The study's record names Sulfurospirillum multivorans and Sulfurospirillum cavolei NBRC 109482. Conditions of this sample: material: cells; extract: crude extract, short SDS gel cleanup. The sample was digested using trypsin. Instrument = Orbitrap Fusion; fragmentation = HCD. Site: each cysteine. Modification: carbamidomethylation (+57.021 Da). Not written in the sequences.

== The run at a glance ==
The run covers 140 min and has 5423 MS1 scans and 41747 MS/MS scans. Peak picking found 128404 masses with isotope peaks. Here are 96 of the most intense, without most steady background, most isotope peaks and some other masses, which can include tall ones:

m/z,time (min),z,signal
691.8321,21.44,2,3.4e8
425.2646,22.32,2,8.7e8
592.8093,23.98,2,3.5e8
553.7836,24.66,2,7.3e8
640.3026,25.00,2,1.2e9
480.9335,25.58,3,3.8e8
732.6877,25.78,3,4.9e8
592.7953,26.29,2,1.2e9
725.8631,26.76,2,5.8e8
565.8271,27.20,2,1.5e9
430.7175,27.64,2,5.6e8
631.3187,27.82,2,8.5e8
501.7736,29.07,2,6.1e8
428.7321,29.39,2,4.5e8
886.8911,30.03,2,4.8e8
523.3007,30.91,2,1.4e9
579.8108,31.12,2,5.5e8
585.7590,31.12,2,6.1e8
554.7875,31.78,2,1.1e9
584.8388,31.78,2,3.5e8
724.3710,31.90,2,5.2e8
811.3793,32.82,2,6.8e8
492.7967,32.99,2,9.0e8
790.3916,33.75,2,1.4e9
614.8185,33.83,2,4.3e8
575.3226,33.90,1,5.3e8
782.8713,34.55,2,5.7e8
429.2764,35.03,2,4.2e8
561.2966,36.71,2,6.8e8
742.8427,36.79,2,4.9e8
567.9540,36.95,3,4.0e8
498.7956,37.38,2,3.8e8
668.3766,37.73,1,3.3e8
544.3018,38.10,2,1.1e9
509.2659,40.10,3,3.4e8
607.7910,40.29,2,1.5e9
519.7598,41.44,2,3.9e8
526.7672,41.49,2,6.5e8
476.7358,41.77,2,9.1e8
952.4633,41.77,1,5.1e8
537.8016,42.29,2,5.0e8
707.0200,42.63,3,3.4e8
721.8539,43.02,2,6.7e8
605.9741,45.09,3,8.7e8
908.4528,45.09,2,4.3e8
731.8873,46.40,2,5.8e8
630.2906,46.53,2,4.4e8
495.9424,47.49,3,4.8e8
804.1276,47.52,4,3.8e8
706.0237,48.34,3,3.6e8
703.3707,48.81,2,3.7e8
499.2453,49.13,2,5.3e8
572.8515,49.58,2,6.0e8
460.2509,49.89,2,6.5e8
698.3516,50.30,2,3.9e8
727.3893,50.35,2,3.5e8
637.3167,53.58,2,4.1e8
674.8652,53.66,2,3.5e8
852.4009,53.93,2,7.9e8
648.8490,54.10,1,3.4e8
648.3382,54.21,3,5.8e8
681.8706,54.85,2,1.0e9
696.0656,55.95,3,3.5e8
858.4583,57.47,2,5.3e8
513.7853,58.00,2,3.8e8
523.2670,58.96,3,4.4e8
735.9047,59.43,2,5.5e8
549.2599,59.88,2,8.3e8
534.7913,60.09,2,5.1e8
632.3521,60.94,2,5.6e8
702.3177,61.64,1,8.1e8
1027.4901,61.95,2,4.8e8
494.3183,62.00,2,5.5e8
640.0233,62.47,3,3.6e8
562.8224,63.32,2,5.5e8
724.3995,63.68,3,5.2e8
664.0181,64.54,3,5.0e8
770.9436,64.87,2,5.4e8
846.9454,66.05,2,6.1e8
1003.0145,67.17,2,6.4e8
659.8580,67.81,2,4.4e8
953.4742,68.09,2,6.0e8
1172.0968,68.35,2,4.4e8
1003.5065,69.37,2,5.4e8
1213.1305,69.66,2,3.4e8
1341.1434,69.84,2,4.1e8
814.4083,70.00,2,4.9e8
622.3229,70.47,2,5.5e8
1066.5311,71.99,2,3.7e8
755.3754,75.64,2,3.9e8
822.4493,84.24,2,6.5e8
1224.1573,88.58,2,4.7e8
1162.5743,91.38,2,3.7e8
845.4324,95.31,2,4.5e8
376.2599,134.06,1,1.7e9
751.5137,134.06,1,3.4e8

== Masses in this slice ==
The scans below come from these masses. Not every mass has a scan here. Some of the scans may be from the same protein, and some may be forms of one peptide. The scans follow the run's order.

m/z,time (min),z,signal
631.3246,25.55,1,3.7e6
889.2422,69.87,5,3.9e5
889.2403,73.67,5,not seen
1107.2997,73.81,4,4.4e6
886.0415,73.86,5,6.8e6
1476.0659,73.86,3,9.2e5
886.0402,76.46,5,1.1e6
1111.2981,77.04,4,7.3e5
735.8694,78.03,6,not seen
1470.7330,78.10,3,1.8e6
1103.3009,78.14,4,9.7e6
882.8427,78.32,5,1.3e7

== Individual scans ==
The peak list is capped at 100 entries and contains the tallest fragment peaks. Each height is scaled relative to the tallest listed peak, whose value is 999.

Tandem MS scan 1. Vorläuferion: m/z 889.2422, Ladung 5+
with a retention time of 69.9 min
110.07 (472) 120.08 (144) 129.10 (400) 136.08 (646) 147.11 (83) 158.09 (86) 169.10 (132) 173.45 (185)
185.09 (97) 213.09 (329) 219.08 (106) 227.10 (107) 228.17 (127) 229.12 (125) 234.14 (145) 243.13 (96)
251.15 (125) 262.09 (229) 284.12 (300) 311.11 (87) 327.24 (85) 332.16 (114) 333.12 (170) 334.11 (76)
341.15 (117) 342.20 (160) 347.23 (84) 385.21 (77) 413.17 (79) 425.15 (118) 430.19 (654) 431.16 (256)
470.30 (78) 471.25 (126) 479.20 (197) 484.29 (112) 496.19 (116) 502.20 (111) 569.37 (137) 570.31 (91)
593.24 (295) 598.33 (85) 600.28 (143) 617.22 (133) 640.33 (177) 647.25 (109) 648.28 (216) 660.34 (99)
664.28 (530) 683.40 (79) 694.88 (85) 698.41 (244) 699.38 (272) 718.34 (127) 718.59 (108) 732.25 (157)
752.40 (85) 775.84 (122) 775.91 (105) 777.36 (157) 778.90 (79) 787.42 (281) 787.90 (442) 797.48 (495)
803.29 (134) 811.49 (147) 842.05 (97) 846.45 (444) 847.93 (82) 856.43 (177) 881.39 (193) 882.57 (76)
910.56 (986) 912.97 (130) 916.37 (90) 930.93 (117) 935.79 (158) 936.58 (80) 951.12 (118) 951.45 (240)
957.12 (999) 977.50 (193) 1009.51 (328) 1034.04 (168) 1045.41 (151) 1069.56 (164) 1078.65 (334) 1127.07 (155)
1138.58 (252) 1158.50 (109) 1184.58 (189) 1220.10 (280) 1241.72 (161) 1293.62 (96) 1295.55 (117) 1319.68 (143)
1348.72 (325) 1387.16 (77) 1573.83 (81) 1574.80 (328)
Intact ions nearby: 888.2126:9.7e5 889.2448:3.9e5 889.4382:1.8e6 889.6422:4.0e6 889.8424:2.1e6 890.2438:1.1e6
Assignments: H immonium 110.07; F immonium 120.08; y(1)-18 129.10; Y immonium 136.08; y(1) 147.11; int(PA) 169.10; int(PD-28) 185.09; int(PD) 213.09; int(AM[Oxidation]) 219.08; b(2) 228.17; int(VE) 229.12; y(2) 234.14; int(EL) 243.13; int(IH) 251.15; int(M[Oxidation]N) 262.09; int(APD) 284.12; int(YM[Oxidation]) 311.11; b(3) 327.24; int(PAY) 332.16; int(M[Oxidation]NA) 333.12; int(DAM[Oxidation]) 334.11; int(VEL) 342.20; y(3) 347.23; int(YM[Oxidation]N) 425.15; int(PDAM[Oxidation]) 431.16; int(KVEL) 470.30; int(VELE) 471.25; int(PAYM[Oxidation]) 479.20; y(4) 484.29; int(AYM[Oxidation]N) 496.19; int(PDAM[Oxidation]A) 502.20; b(5) 569.37; int(PAYM[Oxidation]N) 593.24; y(5) 598.33; int(PDAM[Oxidation]AD) 617.22; y(11)^2 660.34; int(PAYM[Oxidation]NA) 664.28; b(12)^2 694.88; b(6) 698.41; y(6) 699.38; b(14)^2 787.42; y(14)^2 787.90; b(7) 797.48; y(7) 846.45; y(15)-17^2 847.93; y(15)^2 856.43; a(8) 882.57; b(8) 910.56; y(16)^2 912.97; y(26)^3 957.12; y(17)^2 977.50; y(8) 1009.51; y(18)^2 1034.04; y(19)^2 1069.56; b(10) 1078.65; y(20)^2 1127.07; y(21)^2 1184.58; y(22)^2 1220.10; b(11) 1241.72; y(23)^2 1293.62; y(11) 1319.68; b(14) 1573.83; y(14) 1574.80
Assignment: VKVELEVLPAYM[Oxidation]NAPDAM[Oxidation]ADDAIEIHPGTPNVYFTNHISK
Probability correct: 0.99
From: Aldehyde oxidoreductase (SMUL_2101, A0AA86AMD8)

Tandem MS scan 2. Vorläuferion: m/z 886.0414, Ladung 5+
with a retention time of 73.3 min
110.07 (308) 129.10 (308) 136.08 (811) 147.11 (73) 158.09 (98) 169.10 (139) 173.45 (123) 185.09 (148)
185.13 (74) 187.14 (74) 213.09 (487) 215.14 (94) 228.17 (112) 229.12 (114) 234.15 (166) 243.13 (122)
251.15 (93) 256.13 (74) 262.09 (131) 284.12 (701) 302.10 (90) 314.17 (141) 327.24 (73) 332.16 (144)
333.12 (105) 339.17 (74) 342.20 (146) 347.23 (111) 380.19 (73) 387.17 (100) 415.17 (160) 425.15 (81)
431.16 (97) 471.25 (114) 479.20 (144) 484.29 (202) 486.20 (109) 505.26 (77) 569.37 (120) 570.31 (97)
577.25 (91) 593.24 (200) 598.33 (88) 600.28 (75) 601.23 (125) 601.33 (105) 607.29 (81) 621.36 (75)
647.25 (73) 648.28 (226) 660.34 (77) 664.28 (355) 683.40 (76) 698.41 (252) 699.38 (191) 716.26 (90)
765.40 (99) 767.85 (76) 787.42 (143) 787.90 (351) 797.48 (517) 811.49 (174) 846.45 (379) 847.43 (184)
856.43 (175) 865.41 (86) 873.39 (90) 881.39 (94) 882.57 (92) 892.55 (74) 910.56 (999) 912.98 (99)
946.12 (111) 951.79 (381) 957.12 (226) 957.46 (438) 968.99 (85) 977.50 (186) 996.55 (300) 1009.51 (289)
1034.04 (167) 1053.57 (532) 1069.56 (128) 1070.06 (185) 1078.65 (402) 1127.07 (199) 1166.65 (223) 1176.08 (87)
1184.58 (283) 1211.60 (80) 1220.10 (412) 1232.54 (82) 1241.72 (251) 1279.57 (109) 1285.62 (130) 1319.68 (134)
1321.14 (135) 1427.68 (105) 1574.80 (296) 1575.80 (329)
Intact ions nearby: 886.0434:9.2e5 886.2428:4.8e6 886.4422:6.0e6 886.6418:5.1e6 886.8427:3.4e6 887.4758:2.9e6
Compared with scan 1, the neutral mass is about 16.00 Da lighter. Recurring here: that scan's y(15)^2, y(16)^2, y(17)^2, y(18)^2, y(19)^2, y(20)^2, y(21)^2 and y(22)^2. Moved by the same mass, divided by the ion's charge: that scan's y(23)^2 to 1285.62, y(26)^3 to 951.79.
Assignments: H immonium 110.07; y(1)-18 129.10; Y immonium 136.08; y(1) 147.11; int(PA) 169.10; int(PD-28) 185.09; int(AI) 185.13; int(PD) 213.09; b(2) 228.17; int(VE) 229.12; y(2) 234.15; int(EL) 243.13; int(IH) 251.15; int(PGT) 256.13; int(M[Oxidation]N) 262.09; int(APD) 284.12; int(ADD) 302.10; int(AIE) 314.17; b(3) 327.24; int(PAY) 332.16; int(M[Oxidation]NA) 333.12; int(VEL) 342.20; y(3) 347.23; int(EIH) 380.19; int(PDAM) 415.17; int(YM[Oxidation]N) 425.15; int(VELE) 471.25; int(PAYM[Oxidation]) 479.20; y(4) 484.29; int(PDAMA) 486.20; y(8)^2 505.26; b(5) 569.37; int(PAYM[Oxidation]N) 593.24; y(5) 598.33; int(PDAMAD) 601.23; b(11)^2 621.36; y(11)^2 660.34; int(PAYM[Oxidation]NA) 664.28; b(6) 698.41; y(6) 699.38; b(14)^2 787.42; y(14)^2 787.90; b(7) 797.48; y(7) 846.45; y(15)-18^2 847.43; y(15)^2 856.43; a(8) 882.57; b(8)-18 892.55; b(8) 910.56; y(16)^2 912.98; y(26)^3 951.79; y(17)-17^2 968.99; y(17)^2 977.50; y(8) 1009.51; y(18)^2 1034.04; y(19)^2 1069.56; y(19)^2 isotope 1070.06; b(10) 1078.65; y(20)^2 1127.07; y(21)-17^2 1176.08; y(21)^2 1184.58; y(22)-17^2 1211.60; y(22)^2 1220.10; b(11) 1241.72; y(23)^2 1285.62; y(11) 1319.68; y(24)^2 1321.14; y(14) 1574.80; y(14) isotope 1575.80
Assignment: VKVELEVLPAYM[Oxidation]NAPDAMADDAIEIHPGTPNVYFTNHISK
Probability correct: 0.99
From: Aldehyde oxidoreductase (SMUL_2101, A0AA86AMD8)
Apparently also in the isolation window: TIFNMLGPLANPAGTQK, charge 2, m/z 886.97; its peaks: b(2) 215.14; y(6) 601.33; b(5) 607.29; y(10) 996.55; y(11) 1053.57; y(12) 1166.65

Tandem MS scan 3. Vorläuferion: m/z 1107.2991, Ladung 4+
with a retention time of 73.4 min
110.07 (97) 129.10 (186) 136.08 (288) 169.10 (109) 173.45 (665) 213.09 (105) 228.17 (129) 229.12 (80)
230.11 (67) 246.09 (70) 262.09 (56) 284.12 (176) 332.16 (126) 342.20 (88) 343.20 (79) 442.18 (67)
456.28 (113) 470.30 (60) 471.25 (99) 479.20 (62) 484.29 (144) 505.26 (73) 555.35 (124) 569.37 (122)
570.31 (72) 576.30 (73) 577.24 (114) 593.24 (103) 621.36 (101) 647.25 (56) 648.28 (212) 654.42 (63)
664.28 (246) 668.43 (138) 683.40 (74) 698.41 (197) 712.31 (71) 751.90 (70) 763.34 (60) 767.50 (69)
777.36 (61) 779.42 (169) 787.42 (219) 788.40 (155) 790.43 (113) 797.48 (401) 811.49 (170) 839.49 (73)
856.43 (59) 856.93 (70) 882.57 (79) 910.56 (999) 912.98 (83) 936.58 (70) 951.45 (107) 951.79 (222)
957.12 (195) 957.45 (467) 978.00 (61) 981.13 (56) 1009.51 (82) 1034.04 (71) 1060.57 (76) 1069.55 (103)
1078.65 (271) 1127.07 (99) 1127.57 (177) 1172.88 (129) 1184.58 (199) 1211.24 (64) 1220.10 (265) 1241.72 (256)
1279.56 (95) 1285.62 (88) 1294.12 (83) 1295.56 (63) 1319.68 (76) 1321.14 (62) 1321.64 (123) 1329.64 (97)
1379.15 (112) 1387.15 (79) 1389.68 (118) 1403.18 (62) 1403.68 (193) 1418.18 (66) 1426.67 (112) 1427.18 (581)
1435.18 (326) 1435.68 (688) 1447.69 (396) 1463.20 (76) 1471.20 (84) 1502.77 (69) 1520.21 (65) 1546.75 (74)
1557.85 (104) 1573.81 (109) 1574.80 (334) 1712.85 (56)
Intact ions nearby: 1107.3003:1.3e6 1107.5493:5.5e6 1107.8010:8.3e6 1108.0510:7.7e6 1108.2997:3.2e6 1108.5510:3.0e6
The same neutral mass as scan 2, at another charge and at about the same time. Shared peaks include scan 2's y(18)^2, y(19)^2, y(20)^2, y(21)^2, y(22)^2, y(23)^2, y(24)^2 and y(26)^3.
Assignments: H immonium 110.07; y(1)-18 129.10; Y immonium 136.08; int(PA) 169.10; int(PD) 213.09; b(2) 228.17; int(VE) 229.12; int(M[Oxidation]N) 262.09; int(APD) 284.12; int(PAY) 332.16; int(VEL) 342.20; b(4) 456.28; int(KVEL) 470.30; int(VELE) 471.25; int(PAYM[Oxidation]) 479.20; y(4) 484.29; y(8)^2 505.26; b(5) 569.37; int(PAYM[Oxidation]N) 593.24; b(11)^2 621.36; int(PAYM[Oxidation]NA) 664.28; b(6) 698.41; b(13)^2 751.90; b(14)^2 787.42; b(7) 797.48; y(15)^2 856.43; y(15)^2 isotope 856.93; a(8) 882.57; b(8) 910.56; y(16)^2 912.98; y(26)^3 951.79; y(8) 1009.51; y(18)^2 1034.04; y(19)^2 1069.55; b(10) 1078.65; y(20)^2 1127.07; y(20)^2 isotope 1127.57; y(32)^3 1172.88; y(21)^2 1184.58; y(22)^2 1220.10; b(11) 1241.72; y(23)^2 1285.62; y(11) 1319.68; y(24)^2 1321.14; y(24)^2 isotope 1321.64; b(26)-17^2 1418.18; y(26)^2 1427.18; y(14) 1574.80
Assignment: VKVELEVLPAYM[Oxidation]NAPDAMADDAIEIHPGTPNVYFTNHISK
Probability correct: 0.99
From: Aldehyde oxidoreductase (SMUL_2101, A0AA86AMD8)

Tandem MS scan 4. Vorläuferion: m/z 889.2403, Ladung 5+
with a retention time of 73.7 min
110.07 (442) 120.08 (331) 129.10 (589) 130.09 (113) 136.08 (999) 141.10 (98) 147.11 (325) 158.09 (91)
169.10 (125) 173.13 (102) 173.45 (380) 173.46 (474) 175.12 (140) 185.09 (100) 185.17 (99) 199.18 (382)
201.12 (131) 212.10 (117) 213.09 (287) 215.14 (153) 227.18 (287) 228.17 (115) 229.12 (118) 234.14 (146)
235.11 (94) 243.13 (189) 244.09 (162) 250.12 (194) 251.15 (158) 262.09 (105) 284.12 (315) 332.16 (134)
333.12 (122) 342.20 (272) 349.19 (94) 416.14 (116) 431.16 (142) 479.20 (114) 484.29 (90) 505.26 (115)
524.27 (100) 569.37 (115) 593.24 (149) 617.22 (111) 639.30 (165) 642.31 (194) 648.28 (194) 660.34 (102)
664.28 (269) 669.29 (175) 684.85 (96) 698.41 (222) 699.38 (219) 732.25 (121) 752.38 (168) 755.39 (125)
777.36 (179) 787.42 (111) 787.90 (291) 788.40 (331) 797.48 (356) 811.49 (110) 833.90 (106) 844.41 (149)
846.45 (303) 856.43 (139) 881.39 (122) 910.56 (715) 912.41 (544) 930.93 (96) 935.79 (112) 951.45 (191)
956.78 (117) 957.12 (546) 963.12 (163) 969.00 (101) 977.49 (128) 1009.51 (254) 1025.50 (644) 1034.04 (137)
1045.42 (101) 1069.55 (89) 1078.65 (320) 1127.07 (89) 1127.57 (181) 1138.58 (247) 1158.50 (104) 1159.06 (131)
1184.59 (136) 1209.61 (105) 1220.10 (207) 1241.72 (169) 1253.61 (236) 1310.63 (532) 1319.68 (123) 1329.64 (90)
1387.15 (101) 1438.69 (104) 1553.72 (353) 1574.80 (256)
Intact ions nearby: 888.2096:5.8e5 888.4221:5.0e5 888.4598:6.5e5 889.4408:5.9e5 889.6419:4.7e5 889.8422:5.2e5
Same precursor as scan 1, but 4 min later. Recurring here: that scan's y(15)^2, y(17)^2, y(18)^2, y(19)^2, y(20)^2, y(21)^2, y(22)^2 and y(26)^3.
Assignments: H immonium 110.07; F immonium 120.08; y(1)-18 129.10; y(1)-17 130.09; Y immonium 136.08; int(PA-28) 141.10; y(1) 147.11; int(PA) 169.10; int(IS-28) 173.13; int(PD-28) 185.09; int(IS) 201.12; int(PN) 212.10; int(PD) 213.09; int(EL-28) 215.14; b(2) 228.17; int(VE) 229.12; y(2) 234.14; int(AY) 235.11; int(EL) 243.13; int(IH) 251.15; int(M[Oxidation]N) 262.09; int(APD) 284.12; int(PAY) 332.16; int(M[Oxidation]NA) 333.12; int(VEL) 342.20; int(PDAM[Oxidation]) 431.16; int(PAYM[Oxidation]) 479.20; y(4) 484.29; y(8)^2 505.26; b(5) 569.37; int(PAYM[Oxidation]N) 593.24; int(PDAM[Oxidation]AD) 617.22; y(11)^2 660.34; int(PAYM[Oxidation]NA) 664.28; b(6) 698.41; y(6) 699.38; b(14)^2 787.42; y(14)^2 787.90; y(14)^2 isotope 788.40; b(7) 797.48; y(7) 846.45; y(15)^2 856.43; b(8) 910.56; y(26)^3 957.12; y(17)^2 977.49; y(8) 1009.51; y(18)^2 1034.04; y(19)^2 1069.55; b(10) 1078.65; y(20)^2 1127.07; y(20)^2 isotope 1127.57; y(21)^2 1184.59; y(22)^2 1220.10; b(11) 1241.72; y(11) 1319.68; y(36)^3 1329.64; y(14) 1574.80
Assignment: VKVELEVLPAYM[Oxidation]NAPDAM[Oxidation]ADDAIEIHPGTPNVYFTNHISK
Probability correct: 0.99
From: Aldehyde oxidoreductase (SMUL_2101, A0AA86AMD8)

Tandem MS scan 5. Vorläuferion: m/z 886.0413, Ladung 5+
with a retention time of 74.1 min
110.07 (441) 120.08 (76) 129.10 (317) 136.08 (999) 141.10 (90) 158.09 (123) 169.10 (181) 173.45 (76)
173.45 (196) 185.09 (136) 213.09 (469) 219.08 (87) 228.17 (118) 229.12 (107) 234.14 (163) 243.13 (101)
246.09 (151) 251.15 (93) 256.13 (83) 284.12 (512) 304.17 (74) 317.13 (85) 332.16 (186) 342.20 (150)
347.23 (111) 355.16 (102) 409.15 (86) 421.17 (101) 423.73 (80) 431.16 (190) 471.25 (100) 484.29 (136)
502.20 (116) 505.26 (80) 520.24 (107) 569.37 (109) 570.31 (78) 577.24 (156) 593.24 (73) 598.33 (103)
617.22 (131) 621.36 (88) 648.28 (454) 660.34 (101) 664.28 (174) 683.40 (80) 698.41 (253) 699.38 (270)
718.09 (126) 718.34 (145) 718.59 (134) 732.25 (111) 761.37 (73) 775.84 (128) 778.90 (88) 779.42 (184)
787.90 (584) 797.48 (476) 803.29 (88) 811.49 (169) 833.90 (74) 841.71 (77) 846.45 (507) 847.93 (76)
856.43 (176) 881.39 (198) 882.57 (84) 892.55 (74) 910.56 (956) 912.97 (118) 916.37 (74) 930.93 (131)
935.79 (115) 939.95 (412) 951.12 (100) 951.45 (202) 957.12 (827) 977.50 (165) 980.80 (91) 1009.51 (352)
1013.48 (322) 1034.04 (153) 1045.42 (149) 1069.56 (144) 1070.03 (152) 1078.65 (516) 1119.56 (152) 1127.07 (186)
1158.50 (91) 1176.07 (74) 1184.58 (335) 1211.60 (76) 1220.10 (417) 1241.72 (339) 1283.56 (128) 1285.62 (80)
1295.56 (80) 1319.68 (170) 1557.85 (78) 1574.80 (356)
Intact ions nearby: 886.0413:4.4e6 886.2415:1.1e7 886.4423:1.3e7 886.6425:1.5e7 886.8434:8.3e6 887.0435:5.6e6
The same precursor as scan 2. A modification may sit on another residue here, which would move the fragments between the two sites. The peaks in common include that scan's y(15)^2, y(16)^2, y(17)^2, y(18)^2, y(19)^2, y(20)^2, y(21)^2 and y(22)^2.
Assignments: H immonium 110.07; F immonium 120.08; y(1)-18 129.10; Y immonium 136.08; int(PA-28) 141.10; int(PA) 169.10; int(PD-28) 185.09; int(PD) 213.09; int(AM[Oxidation]) 219.08; b(2) 228.17; int(VE) 229.12; y(2) 234.14; int(EL) 243.13; int(MN) 246.09; int(IH) 251.15; int(PGT) 256.13; int(APD) 284.12; int(MNA) 317.13; int(PAY) 332.16; int(VEL) 342.20; y(3) 347.23; int(APDA) 355.16; int(YMN) 409.15; y(7)^2 423.73; int(PDAM[Oxidation]) 431.16; int(VELE) 471.25; y(4) 484.29; int(PDAM[Oxidation]A) 502.20; y(8)^2 505.26; b(5) 569.37; int(PAYMN) 577.24; y(5) 598.33; int(PDAM[Oxidation]AD) 617.22; b(11)^2 621.36; int(PAYMNA) 648.28; y(11)^2 660.34; b(6) 698.41; y(6) 699.38; y(14)-18^2 778.90; b(14)^2 779.42; y(14)^2 787.90; b(7) 797.48; y(7) 846.45; y(15)^2 856.43; a(8) 882.57; b(8)-18 892.55; b(8) 910.56; y(16)^2 912.97; y(26)^3 957.12; y(17)^2 977.50; y(27)^3 980.80; y(8) 1009.51; y(18)^2 1034.04; y(19)^2 1069.56; b(10) 1078.65; y(20)^2 1127.07; y(21)-17^2 1176.07; y(21)^2 1184.58; y(22)-17^2 1211.60; y(22)^2 1220.10; b(11) 1241.72; y(11) 1319.68; b(14) 1557.85; y(14) 1574.80
Assignment: VKVELEVLPAYMNAPDAM[Oxidation]ADDAIEIHPGTPNVYFTNHISK
Probability correct: 0.85
Runners-up: VKVELEVLPAYM[Oxidation]NAPDAMADDAIEIHPGTPNVYFTNHISK (confidence 0.10)
These differ only in where the modification sits.
From: Aldehyde oxidoreductase (SMUL_2101, A0AA86AMD8)

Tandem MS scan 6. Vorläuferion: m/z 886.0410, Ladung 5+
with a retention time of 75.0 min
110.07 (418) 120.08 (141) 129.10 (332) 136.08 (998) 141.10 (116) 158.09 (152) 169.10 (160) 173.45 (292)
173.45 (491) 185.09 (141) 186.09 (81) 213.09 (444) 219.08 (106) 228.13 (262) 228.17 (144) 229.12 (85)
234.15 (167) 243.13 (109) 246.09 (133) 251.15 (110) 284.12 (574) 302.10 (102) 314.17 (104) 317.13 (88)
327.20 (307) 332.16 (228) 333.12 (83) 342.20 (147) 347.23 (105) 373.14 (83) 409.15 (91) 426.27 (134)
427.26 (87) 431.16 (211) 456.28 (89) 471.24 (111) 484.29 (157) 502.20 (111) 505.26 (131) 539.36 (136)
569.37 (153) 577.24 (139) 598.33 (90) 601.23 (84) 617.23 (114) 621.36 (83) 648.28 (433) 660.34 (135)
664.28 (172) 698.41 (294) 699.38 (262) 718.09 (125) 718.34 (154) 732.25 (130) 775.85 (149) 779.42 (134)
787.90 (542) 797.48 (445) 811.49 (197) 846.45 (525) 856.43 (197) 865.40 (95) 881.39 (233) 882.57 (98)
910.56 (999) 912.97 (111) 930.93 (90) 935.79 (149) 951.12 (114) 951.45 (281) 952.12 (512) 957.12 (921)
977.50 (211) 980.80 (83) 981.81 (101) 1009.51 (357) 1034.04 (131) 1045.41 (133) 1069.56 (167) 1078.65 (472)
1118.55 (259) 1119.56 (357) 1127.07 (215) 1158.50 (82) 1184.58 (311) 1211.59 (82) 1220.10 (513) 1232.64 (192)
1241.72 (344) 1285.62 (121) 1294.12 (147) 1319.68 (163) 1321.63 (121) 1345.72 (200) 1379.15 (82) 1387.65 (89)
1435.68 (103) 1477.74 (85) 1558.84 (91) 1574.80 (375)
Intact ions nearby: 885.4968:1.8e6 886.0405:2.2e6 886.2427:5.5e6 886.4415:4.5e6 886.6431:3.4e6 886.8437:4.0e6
Same neutral mass as scan 3, at another charge, but 2 min later. A modification may sit on another residue here, which would move the fragments between the two sites. The peaks in common include scan 3's y(14), y(15)^2, y(16)^2, y(18)^2, y(19)^2, y(20)^2, y(21)^2 and y(22)^2.
Assignments: H immonium 110.07; F immonium 120.08; y(1)-18 129.10; Y immonium 136.08; int(PA-28) 141.10; int(NA-28) 158.09; int(PA) 169.10; int(PD-28) 185.09; int(NA) 186.09; int(PD) 213.09; int(AM[Oxidation]) 219.08; b(2) 228.17; int(VE) 229.12; y(2) 234.15; int(EL) 243.13; int(MN) 246.09; int(IH) 251.15; int(APD) 284.12; int(ADD) 302.10; int(AIE) 314.17; int(MNA) 317.13; int(PAY) 332.16; int(VEL) 342.20; y(3) 347.23; int(ADDA) 373.14; int(YMN) 409.15; int(AIEI) 427.26; int(PDAM[Oxidation]) 431.16; b(4) 456.28; int(VELE) 471.24; y(4) 484.29; int(PDAM[Oxidation]A) 502.20; y(8)^2 505.26; b(5) 569.37; int(PAYMN) 577.24; y(5) 598.33; int(PDAM[Oxidation]AD) 617.23; b(11)^2 621.36; int(PAYMNA) 648.28; y(11)^2 660.34; b(6) 698.41; y(6) 699.38; b(14)^2 779.42; y(14)^2 787.90; b(7) 797.48; y(7) 846.45; y(15)^2 856.43; a(8) 882.57; b(8) 910.56; y(16)^2 912.97; y(26)^3 957.12; y(17)^2 977.50; y(27)^3 980.80; y(8) 1009.51; y(18)^2 1034.04; y(19)^2 1069.56; b(10) 1078.65; y(20)-17^2 1118.55; y(20)^2 1127.07; y(21)^2 1184.58; y(22)-17^2 1211.59; y(22)^2 1220.10; b(11) 1241.72; y(11) 1319.68; y(13) 1477.74; y(14) 1574.80
Assignment: VKVELEVLPAYMNAPDAM[Oxidation]ADDAIEIHPGTPNVYFTNHISK
Probability correct: 0.55
Runners-up: VKVELEVLPAYM[Oxidation]NAPDAMADDAIEIHPGTPNVYFTNHISK (confidence 0.45)
These differ only in where the modification sits.
From: Aldehyde oxidoreductase (SMUL_2101, A0AA86AMD8)

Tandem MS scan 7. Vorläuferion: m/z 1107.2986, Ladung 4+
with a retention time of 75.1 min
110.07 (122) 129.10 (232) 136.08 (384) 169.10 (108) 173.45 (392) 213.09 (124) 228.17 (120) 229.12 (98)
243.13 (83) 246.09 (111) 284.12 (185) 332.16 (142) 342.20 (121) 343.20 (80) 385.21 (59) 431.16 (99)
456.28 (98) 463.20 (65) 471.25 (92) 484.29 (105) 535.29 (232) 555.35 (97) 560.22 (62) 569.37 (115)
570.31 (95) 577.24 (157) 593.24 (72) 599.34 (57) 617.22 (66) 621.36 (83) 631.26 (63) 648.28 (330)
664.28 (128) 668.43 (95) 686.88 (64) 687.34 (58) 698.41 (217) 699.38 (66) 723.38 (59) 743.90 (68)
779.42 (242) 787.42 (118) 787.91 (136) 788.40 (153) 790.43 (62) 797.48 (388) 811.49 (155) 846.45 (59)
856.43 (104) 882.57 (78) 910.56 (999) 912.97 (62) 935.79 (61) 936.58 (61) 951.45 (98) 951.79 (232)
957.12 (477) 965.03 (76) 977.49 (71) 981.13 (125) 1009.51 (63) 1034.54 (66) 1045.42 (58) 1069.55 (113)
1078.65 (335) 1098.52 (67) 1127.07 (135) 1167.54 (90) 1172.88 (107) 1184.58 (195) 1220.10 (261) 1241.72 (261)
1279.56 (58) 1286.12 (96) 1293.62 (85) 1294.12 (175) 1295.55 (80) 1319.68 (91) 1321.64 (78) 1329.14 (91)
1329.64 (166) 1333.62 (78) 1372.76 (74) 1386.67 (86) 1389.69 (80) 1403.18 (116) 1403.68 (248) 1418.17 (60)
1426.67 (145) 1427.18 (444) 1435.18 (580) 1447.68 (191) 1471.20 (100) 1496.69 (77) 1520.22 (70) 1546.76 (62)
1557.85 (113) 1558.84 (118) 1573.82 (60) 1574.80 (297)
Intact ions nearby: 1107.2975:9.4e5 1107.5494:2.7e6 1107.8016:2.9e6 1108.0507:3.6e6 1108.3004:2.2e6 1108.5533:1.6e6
The same precursor as scan 3, but 2 min later. A modification may sit on another residue here, which would move the fragments between the two sites. Shared peaks include scan 3's y(14), y(15)^2, y(16)^2, y(19)^2, y(20)^2, y(21)^2, y(22)^2 and y(32)^3.
Assignments: H immonium 110.07; y(1)-18 129.10; Y immonium 136.08; int(PA) 169.10; int(PD) 213.09; b(2) 228.17; int(VE) 229.12; int(EL) 243.13; int(MN) 246.09; int(APD) 284.12; int(PAY) 332.16; int(VEL) 342.20; int(PDAM[Oxidation]) 431.16; b(4) 456.28; int(PAYM) 463.20; int(VELE) 471.25; y(4) 484.29; b(5) 569.37; int(PAYMN) 577.24; int(PDAM[Oxidation]AD) 617.22; b(11)^2 621.36; int(PAYMNA) 648.28; b(12)^2 686.88; b(6) 698.41; y(6) 699.38; b(13)^2 743.90; b(14)^2 779.42; y(14)^2 787.91; y(14)^2 isotope 788.40; b(7) 797.48; y(7) 846.45; y(15)^2 856.43; a(8) 882.57; b(8) 910.56; y(16)^2 912.97; y(26)^3 957.12; y(17)^2 977.49; y(8) 1009.51; y(19)^2 1069.55; b(10) 1078.65; y(20)^2 1127.07; y(32)^3 1172.88; y(21)^2 1184.58; y(22)^2 1220.10; b(11) 1241.72; y(23)^2 1293.62; y(23)^2 isotope 1294.12; y(11) 1319.68; y(24)^2 1329.14; y(24)^2 isotope 1329.64; b(12) 1372.76; y(26)-64^2 1403.18; y(26)-64^2 isotope 1403.68; y(26)^2 1435.18; b(14) 1557.85; b(14) isotope 1558.84; y(14) 1574.80
Assignment: VKVELEVLPAYMNAPDAM[Oxidation]ADDAIEIHPGTPNVYFTNHISK
Probability correct: 0.99
From: Aldehyde oxidoreductase (SMUL_2101, A0AA86AMD8)

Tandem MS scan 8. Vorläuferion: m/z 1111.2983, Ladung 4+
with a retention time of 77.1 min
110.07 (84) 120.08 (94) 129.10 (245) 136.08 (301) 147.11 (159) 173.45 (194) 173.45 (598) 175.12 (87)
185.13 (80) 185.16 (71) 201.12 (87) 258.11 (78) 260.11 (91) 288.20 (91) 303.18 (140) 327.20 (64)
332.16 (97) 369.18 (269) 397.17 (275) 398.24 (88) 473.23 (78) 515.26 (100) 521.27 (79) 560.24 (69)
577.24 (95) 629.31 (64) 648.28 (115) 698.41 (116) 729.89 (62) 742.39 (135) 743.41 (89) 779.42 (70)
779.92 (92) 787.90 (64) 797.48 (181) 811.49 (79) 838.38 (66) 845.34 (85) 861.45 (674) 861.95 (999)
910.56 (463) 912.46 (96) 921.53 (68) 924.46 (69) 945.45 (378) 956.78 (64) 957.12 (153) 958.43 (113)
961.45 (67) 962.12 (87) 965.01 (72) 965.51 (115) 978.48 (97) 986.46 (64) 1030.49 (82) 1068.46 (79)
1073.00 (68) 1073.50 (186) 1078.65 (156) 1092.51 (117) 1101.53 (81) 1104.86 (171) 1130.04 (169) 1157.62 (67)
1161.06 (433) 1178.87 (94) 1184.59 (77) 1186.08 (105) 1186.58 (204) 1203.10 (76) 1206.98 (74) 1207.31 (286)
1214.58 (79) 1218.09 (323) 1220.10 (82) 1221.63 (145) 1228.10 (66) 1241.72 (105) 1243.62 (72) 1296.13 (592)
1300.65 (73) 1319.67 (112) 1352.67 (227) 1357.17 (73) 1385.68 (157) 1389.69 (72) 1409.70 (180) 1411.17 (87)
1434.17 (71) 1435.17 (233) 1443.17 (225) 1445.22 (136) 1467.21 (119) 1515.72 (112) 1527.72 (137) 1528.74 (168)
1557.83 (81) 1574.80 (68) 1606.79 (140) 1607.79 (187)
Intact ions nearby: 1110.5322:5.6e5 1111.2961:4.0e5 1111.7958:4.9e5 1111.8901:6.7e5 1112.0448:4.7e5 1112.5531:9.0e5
Same neutral mass as scan 4, at another charge, but 3 min later. Recurring here: scan 4's b(11), y(1), y(11), y(14), y(14)^2, y(21)^2, y(22)^2 and y(26)^3.
Assignments: H immonium 110.07; F immonium 120.08; y(1)-18 129.10; Y immonium 136.08; y(1) 147.11; b(6) 698.41; y(14)^2 787.90; b(7) 797.48; b(8) 910.56; y(26)^3 957.12; b(10) 1078.65; y(21)^2 1184.59; y(22)^2 1220.10; b(11) 1241.72; y(11) 1319.67; b(25)-18^2 1357.17; y(26)^2 1435.17; y(28)^2 1527.72; y(14) 1574.80
Assignment: VKVELEVLPAYM[Oxidation]NAPDAM[Oxidation]ADDAIEIHPGTPNVYFTNHISK
Probability correct: 0.90
From: Aldehyde oxidoreductase (SMUL_2101, A0AA86AMD8)

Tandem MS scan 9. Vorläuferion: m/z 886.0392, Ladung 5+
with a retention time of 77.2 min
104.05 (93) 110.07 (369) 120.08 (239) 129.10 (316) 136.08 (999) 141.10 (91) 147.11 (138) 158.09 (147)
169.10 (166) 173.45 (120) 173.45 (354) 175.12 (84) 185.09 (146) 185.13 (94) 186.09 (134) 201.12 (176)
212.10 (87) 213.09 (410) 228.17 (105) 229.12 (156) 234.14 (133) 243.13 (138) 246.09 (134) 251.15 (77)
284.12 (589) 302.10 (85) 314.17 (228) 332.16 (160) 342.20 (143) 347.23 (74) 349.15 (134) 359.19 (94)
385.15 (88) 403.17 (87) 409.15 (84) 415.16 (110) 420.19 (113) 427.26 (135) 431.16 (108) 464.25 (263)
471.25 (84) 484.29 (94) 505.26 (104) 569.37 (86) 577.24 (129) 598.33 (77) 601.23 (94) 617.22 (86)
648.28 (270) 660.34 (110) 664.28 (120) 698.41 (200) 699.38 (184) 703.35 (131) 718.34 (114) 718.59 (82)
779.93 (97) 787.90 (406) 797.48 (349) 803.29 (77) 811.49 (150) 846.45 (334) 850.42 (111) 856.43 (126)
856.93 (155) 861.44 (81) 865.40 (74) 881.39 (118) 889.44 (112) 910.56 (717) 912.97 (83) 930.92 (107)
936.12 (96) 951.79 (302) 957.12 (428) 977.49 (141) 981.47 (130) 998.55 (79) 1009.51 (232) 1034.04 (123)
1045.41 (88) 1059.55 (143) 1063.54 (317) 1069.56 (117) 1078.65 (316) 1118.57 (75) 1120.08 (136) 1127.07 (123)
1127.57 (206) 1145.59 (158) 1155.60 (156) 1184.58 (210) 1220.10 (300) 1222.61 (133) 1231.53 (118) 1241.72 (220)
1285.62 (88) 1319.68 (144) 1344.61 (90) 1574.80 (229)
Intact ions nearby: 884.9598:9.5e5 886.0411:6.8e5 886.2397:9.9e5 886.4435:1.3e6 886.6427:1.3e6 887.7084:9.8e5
Same neutral mass as scan 7, at another charge, but 2 min later. A modification may sit on another residue here, which would move the fragments between the two sites. The peaks in common include that scan's y(14)^2, y(15)^2, y(16)^2, y(17)^2, y(19)^2, y(20)^2, y(21)^2 and y(22)^2.
Assignments: M immonium 104.05; H immonium 110.07; F immonium 120.08; y(1)-18 129.10; Y immonium 136.08; int(PA-28) 141.10; y(1) 147.11; int(NA-28) 158.09; int(PA) 169.10; int(PD-28) 185.09; int(AI) 185.13; int(NA) 186.09; int(IS) 201.12; int(PN) 212.10; int(PD) 213.09; b(2) 228.17; int(VE) 229.12; y(2) 234.14; int(EL) 243.13; int(IH) 251.15; int(APD) 284.12; int(ADD) 302.10; int(AIE) 314.17; int(PAY) 332.16; int(VEL) 342.20; y(3) 347.23; int(PDAM) 415.16; int(AIEI) 427.26; int(VELE) 471.25; y(4) 484.29; y(8)^2 505.26; b(5) 569.37; y(5) 598.33; int(PDAMAD) 601.23; y(11)^2 660.34; int(PAYM[Oxidation]NA) 664.28; b(6) 698.41; y(6) 699.38; y(14)^2 787.90; b(7) 797.48; y(7) 846.45; y(15)^2 856.43; y(15)^2 isotope 856.93; b(8) 910.56; y(16)^2 912.97; y(26)^3 951.79; y(17)^2 977.49; y(8) 1009.51; y(18)^2 1034.04; y(19)^2 1069.56; b(10) 1078.65; y(20)^2 1127.07; y(20)^2 isotope 1127.57; y(21)^2 1184.58; y(22)^2 1220.10; b(11) 1241.72; y(23)^2 1285.62; y(11) 1319.68; y(14) 1574.80
Assignment: VKVELEVLPAYM[Oxidation]NAPDAMADDAIEIHPGTPNVYFTNHISK
Probability correct: 0.90
Runners-up: VKVELEVLPAYMNAPDAM[Oxidation]ADDAIEIHPGTPNVYFTNHISK (confidence 0.10)
These differ only in where the modification sits.
From: Aldehyde oxidoreductase (SMUL_2101, A0AA86AMD8)

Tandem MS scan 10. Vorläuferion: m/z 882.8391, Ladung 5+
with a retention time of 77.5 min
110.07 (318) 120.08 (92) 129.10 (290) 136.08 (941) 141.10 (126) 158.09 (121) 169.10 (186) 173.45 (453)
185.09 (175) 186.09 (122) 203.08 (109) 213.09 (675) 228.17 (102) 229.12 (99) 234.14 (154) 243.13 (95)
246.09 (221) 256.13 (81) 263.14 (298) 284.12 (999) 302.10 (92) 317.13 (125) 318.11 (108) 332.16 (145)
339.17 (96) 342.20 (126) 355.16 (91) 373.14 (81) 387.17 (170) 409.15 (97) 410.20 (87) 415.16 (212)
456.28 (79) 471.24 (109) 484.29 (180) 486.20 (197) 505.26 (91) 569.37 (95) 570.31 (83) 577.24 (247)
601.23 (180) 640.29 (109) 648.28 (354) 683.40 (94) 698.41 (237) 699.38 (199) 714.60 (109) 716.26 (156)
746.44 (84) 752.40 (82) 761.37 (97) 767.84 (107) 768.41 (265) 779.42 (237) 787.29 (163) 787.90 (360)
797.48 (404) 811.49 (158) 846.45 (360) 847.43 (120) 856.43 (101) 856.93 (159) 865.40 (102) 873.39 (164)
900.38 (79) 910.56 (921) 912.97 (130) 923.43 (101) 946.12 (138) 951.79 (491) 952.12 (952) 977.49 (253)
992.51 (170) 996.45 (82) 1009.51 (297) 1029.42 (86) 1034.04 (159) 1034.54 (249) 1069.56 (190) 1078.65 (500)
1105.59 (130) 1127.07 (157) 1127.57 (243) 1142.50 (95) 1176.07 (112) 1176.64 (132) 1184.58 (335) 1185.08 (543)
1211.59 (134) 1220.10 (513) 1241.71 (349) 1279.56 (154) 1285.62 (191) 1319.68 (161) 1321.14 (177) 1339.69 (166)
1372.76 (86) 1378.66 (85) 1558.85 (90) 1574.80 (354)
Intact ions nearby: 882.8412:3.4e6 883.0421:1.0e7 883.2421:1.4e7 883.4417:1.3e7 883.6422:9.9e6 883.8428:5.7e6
Against scan 9, the neutral mass is about 16.00 Da lighter. Recurring here: that scan's y(17)^2, y(18)^2, y(19)^2, y(20)^2, y(21)^2, y(22)^2, y(23)^2 and y(26)^3.
Assignments: H immonium 110.07; F immonium 120.08; y(1)-18 129.10; Y immonium 136.08; int(PA-28) 141.10; int(NA-28) 158.09; int(PA) 169.10; int(PD-28) 185.09; int(NA) 186.09; int(AM) 203.08; int(PD) 213.09; b(2) 228.17; int(VE) 229.12; y(2) 234.14; int(EL) 243.13; int(MN) 246.09; int(PGT) 256.13; int(VY) 263.14; int(APD) 284.12; int(ADD) 302.10; int(MNA) 317.13; int(DAM) 318.11; int(PAY) 332.16; int(VEL) 342.20; int(APDA) 355.16; int(ADDA) 373.14; int(YMN) 409.15; int(PDAM) 415.16; b(4) 456.28; int(VELE) 471.24; y(4) 484.29; int(PDAMA) 486.20; y(8)^2 505.26; b(5) 569.37; int(PAYMN) 577.24; int(PDAMAD) 601.23; int(PAYMNA) 648.28; b(6) 698.41; y(6) 699.38; b(14)^2 779.42; y(14)^2 787.90; b(7) 797.48; y(7) 846.45; y(15)-18^2 847.43; y(15)^2 856.43; y(15)^2 isotope 856.93; b(8) 910.56; y(16)^2 912.97; y(26)^3 951.79; y(26)^3 isotope 952.12; y(17)^2 977.49; y(8) 1009.51; y(18)^2 1034.04; y(18)^2 isotope 1034.54; y(19)^2 1069.56; b(10) 1078.65; y(20)^2 1127.07; y(20)^2 isotope 1127.57; y(21)-17^2 1176.07; y(21)^2 1184.58; y(21)^2 isotope 1185.08; y(22)-17^2 1211.59; y(22)^2 1220.10; b(11) 1241.71; y(23)^2 1285.62; y(11) 1319.68; y(24)^2 1321.14; b(12) 1372.76; y(25)^2 1378.66; y(14) 1574.80
Assignment: VKVELEVLPAYMNAPDAMADDAIEIHPGTPNVYFTNHISK
Probability correct: 0.99
From: Aldehyde oxidoreductase (SMUL_2101, A0AA86AMD8)

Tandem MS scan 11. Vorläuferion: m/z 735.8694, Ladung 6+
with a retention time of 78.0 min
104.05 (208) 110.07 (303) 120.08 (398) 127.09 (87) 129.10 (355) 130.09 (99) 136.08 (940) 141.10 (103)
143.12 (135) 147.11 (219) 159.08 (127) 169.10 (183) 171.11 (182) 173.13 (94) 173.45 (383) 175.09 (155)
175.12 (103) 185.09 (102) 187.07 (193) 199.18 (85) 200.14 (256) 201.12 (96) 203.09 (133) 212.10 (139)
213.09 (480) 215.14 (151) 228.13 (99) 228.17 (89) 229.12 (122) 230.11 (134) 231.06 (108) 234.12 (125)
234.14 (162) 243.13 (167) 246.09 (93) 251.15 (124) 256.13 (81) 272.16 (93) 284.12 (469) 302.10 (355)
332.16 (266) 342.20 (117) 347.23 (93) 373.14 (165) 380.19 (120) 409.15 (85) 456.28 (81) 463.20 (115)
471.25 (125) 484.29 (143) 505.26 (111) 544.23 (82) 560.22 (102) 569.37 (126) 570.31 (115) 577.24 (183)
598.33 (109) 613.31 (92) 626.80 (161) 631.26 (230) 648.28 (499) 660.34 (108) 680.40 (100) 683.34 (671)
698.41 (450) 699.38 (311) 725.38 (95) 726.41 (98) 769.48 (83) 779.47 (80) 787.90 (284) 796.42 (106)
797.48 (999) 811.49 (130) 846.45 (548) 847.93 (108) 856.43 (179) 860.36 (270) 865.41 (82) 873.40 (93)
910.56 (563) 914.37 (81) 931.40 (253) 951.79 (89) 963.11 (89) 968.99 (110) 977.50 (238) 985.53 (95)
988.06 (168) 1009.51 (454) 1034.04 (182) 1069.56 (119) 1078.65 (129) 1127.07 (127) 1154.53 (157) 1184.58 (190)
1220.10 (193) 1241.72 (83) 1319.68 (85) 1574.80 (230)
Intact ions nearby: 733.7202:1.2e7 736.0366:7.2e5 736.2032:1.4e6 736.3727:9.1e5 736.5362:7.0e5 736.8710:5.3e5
Same neutral mass as scan 10, in a different charge state. Recurring here: scan 10's y(15)^2, y(17)^2, y(18)^2, y(19)^2, y(20)^2, y(21)^2, y(22)^2 and y(26)^3.
Assignments: M immonium 104.05; H immonium 110.07; F immonium 120.08; y(1)-18 129.10; y(1)-17 130.09; Y immonium 136.08; int(PA-28) 141.10; y(1) 147.11; int(GT) 159.08; int(PA) 169.10; int(IS-28) 173.13; int(AM-28) 175.09; int(PD-28) 185.09; int(DA) 187.07; int(IS) 201.12; int(AM) 203.09; int(PN) 212.10; int(PD) 213.09; int(EL-28) 215.14; b(2) 228.17; int(VE) 229.12; int(DD) 231.06; y(2) 234.14; int(EL) 243.13; int(MN) 246.09; int(IH) 251.15; int(PGT) 256.13; int(APD) 284.12; int(ADD) 302.10; int(PAY) 332.16; int(VEL) 342.20; y(3) 347.23; int(ADDA) 373.14; int(EIH) 380.19; int(YMN) 409.15; b(4) 456.28; int(PAYM) 463.20; int(VELE) 471.25; y(4) 484.29; y(8)^2 505.26; b(5) 569.37; int(PAYMN) 577.24; y(5) 598.33; int(PAYMNA) 648.28; y(11)^2 660.34; b(6)-18 680.40; b(6) 698.41; y(6) 699.38; a(7) 769.48; b(7)-18 779.47; y(14)^2 787.90; b(7) 797.48; y(7) 846.45; y(15)^2 856.43; b(8) 910.56; y(26)^3 951.79; y(17)-17^2 968.99; y(17)^2 977.50; y(8) 1009.51; y(18)^2 1034.04; y(19)^2 1069.56; b(10) 1078.65; y(20)^2 1127.07; y(21)^2 1184.58; y(22)^2 1220.10; b(11) 1241.72; y(11) 1319.68; y(14) 1574.80
Assignment: VKVELEVLPAYMNAPDAMADDAIEIHPGTPNVYFTNHISK
Probability correct: 0.99
From: Aldehyde oxidoreductase (SMUL_2101, A0AA86AMD8)

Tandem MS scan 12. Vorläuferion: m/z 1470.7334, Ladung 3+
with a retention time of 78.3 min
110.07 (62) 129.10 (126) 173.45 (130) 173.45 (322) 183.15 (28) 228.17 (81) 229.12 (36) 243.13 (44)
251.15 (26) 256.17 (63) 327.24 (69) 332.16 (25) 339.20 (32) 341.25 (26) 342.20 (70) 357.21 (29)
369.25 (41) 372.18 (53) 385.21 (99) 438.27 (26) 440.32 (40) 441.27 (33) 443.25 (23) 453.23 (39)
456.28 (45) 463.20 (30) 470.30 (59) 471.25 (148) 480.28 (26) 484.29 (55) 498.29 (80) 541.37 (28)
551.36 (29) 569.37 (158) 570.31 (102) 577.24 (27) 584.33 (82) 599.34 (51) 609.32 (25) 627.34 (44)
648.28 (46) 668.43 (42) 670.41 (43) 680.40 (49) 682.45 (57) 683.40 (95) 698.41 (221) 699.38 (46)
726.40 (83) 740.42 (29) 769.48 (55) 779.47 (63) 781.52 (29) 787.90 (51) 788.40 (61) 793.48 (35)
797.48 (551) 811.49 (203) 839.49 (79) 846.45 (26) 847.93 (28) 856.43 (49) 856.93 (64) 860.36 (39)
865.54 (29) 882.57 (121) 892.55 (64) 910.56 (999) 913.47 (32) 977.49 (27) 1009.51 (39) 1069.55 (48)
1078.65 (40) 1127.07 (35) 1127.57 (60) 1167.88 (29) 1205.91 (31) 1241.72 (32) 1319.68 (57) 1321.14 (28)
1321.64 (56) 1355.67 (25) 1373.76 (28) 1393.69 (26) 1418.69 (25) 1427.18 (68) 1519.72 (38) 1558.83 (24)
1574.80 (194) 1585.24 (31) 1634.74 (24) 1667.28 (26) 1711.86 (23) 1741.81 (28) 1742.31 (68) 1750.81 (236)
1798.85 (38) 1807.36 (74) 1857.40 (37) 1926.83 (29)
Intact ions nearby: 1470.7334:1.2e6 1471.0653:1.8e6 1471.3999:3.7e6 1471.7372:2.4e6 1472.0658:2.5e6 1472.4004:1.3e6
Same neutral mass as scan 11, at another charge and at about the same time. Shared peaks include that scan's y(8), y(11), y(14), y(14)^2, y(15)^2, y(17)^2, y(19)^2 and y(20)^2.
Assignments: H immonium 110.07; y(1)-18 129.10; b(2) 228.17; int(VE) 229.12; int(EL) 243.13; int(IH) 251.15; b(3) 327.24; int(PAY) 332.16; int(KVE-18) 339.20; int(VEL) 342.20; int(KVE) 357.21; int(ELE) 372.18; b(4)-18 438.27; b(4) 456.28; int(PAYM) 463.20; int(KVEL) 470.30; int(VELE) 471.25; y(4) 484.29; a(5) 541.37; b(5)-18 551.36; b(5) 569.37; int(PAYMN) 577.24; int(PAYMNA) 648.28; a(6) 670.41; b(6)-18 680.40; b(6) 698.41; y(6) 699.38; a(7) 769.48; b(7)-18 779.47; y(14)^2 787.90; y(14)^2 isotope 788.40; b(7) 797.48; y(7) 846.45; y(15)-17^2 847.93; y(15)^2 856.43; y(15)^2 isotope 856.93; a(8) 882.57; b(8)-18 892.55; b(8) 910.56; y(17)^2 977.49; y(8) 1009.51; y(19)^2 1069.55; b(10) 1078.65; y(20)^2 1127.07; y(20)^2 isotope 1127.57; b(11) 1241.72; y(11) 1319.68; y(24)^2 1321.14; y(24)^2 isotope 1321.64; b(26)^2 1418.69; y(26)^2 1427.18; y(28)^2 1519.72; y(14) 1574.80; y(29)^2 1585.24; y(15) 1711.86; y(32)-18^2 1741.81; y(32)-17^2 1742.31; y(32)^2 1750.81; y(33)-17^2 1798.85; y(33)^2 1807.36
Assignment: VKVELEVLPAYMNAPDAMADDAIEIHPGTPNVYFTNHISK
Probability correct: 0.99
From: Aldehyde oxidoreductase (SMUL_2101, A0AA86AMD8)

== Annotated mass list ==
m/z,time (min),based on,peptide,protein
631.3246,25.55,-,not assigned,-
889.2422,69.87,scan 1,VKVELEVLPAYM[Oxidation]NAPDAM[Oxidation]ADDAIEIHPGTPNVYFTNHISK,Aldehyde oxidoreductase (A0AA86AMD8)
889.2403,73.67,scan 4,VKVELEVLPAYM[Oxidation]NAPDAM[Oxidation]ADDAIEIHPGTPNVYFTNHISK,Aldehyde oxidoreductase (A0AA86AMD8)
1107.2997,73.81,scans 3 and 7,VKVELEVLPAYMNAPDAM[Oxidation]ADDAIEIHPGTPNVYFTNHISK,Aldehyde oxidoreductase (A0AA86AMD8)
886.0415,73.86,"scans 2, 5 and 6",VKVELEVLPAYM[Oxidation]NAPDAMADDAIEIHPGTPNVYFTNHISK,Aldehyde oxidoreductase (A0AA86AMD8)
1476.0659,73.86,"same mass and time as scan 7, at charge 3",VKVELEVLPAYMNAPDAM[Oxidation]ADDAIEIHPGTPNVYFTNHISK,Aldehyde oxidoreductase (A0AA86AMD8)
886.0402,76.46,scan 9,VKVELEVLPAYM[Oxidation]NAPDAMADDAIEIHPGTPNVYFTNHISK (site uncertain),Aldehyde oxidoreductase (A0AA86AMD8)
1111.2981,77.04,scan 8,VKVELEVLPAYM[Oxidation]NAPDAM[Oxidation]ADDAIEIHPGTPNVYFTNHISK,Aldehyde oxidoreductase (A0AA86AMD8)
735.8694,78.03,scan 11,VKVELEVLPAYMNAPDAMADDAIEIHPGTPNVYFTNHISK,Aldehyde oxidoreductase (A0AA86AMD8)
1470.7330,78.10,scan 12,VKVELEVLPAYMNAPDAMADDAIEIHPGTPNVYFTNHISK,Aldehyde oxidoreductase (A0AA86AMD8)
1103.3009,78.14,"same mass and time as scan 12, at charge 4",VKVELEVLPAYMNAPDAMADDAIEIHPGTPNVYFTNHISK,Aldehyde oxidoreductase (A0AA86AMD8)
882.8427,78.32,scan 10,VKVELEVLPAYMNAPDAMADDAIEIHPGTPNVYFTNHISK,Aldehyde oxidoreductase (A0AA86AMD8)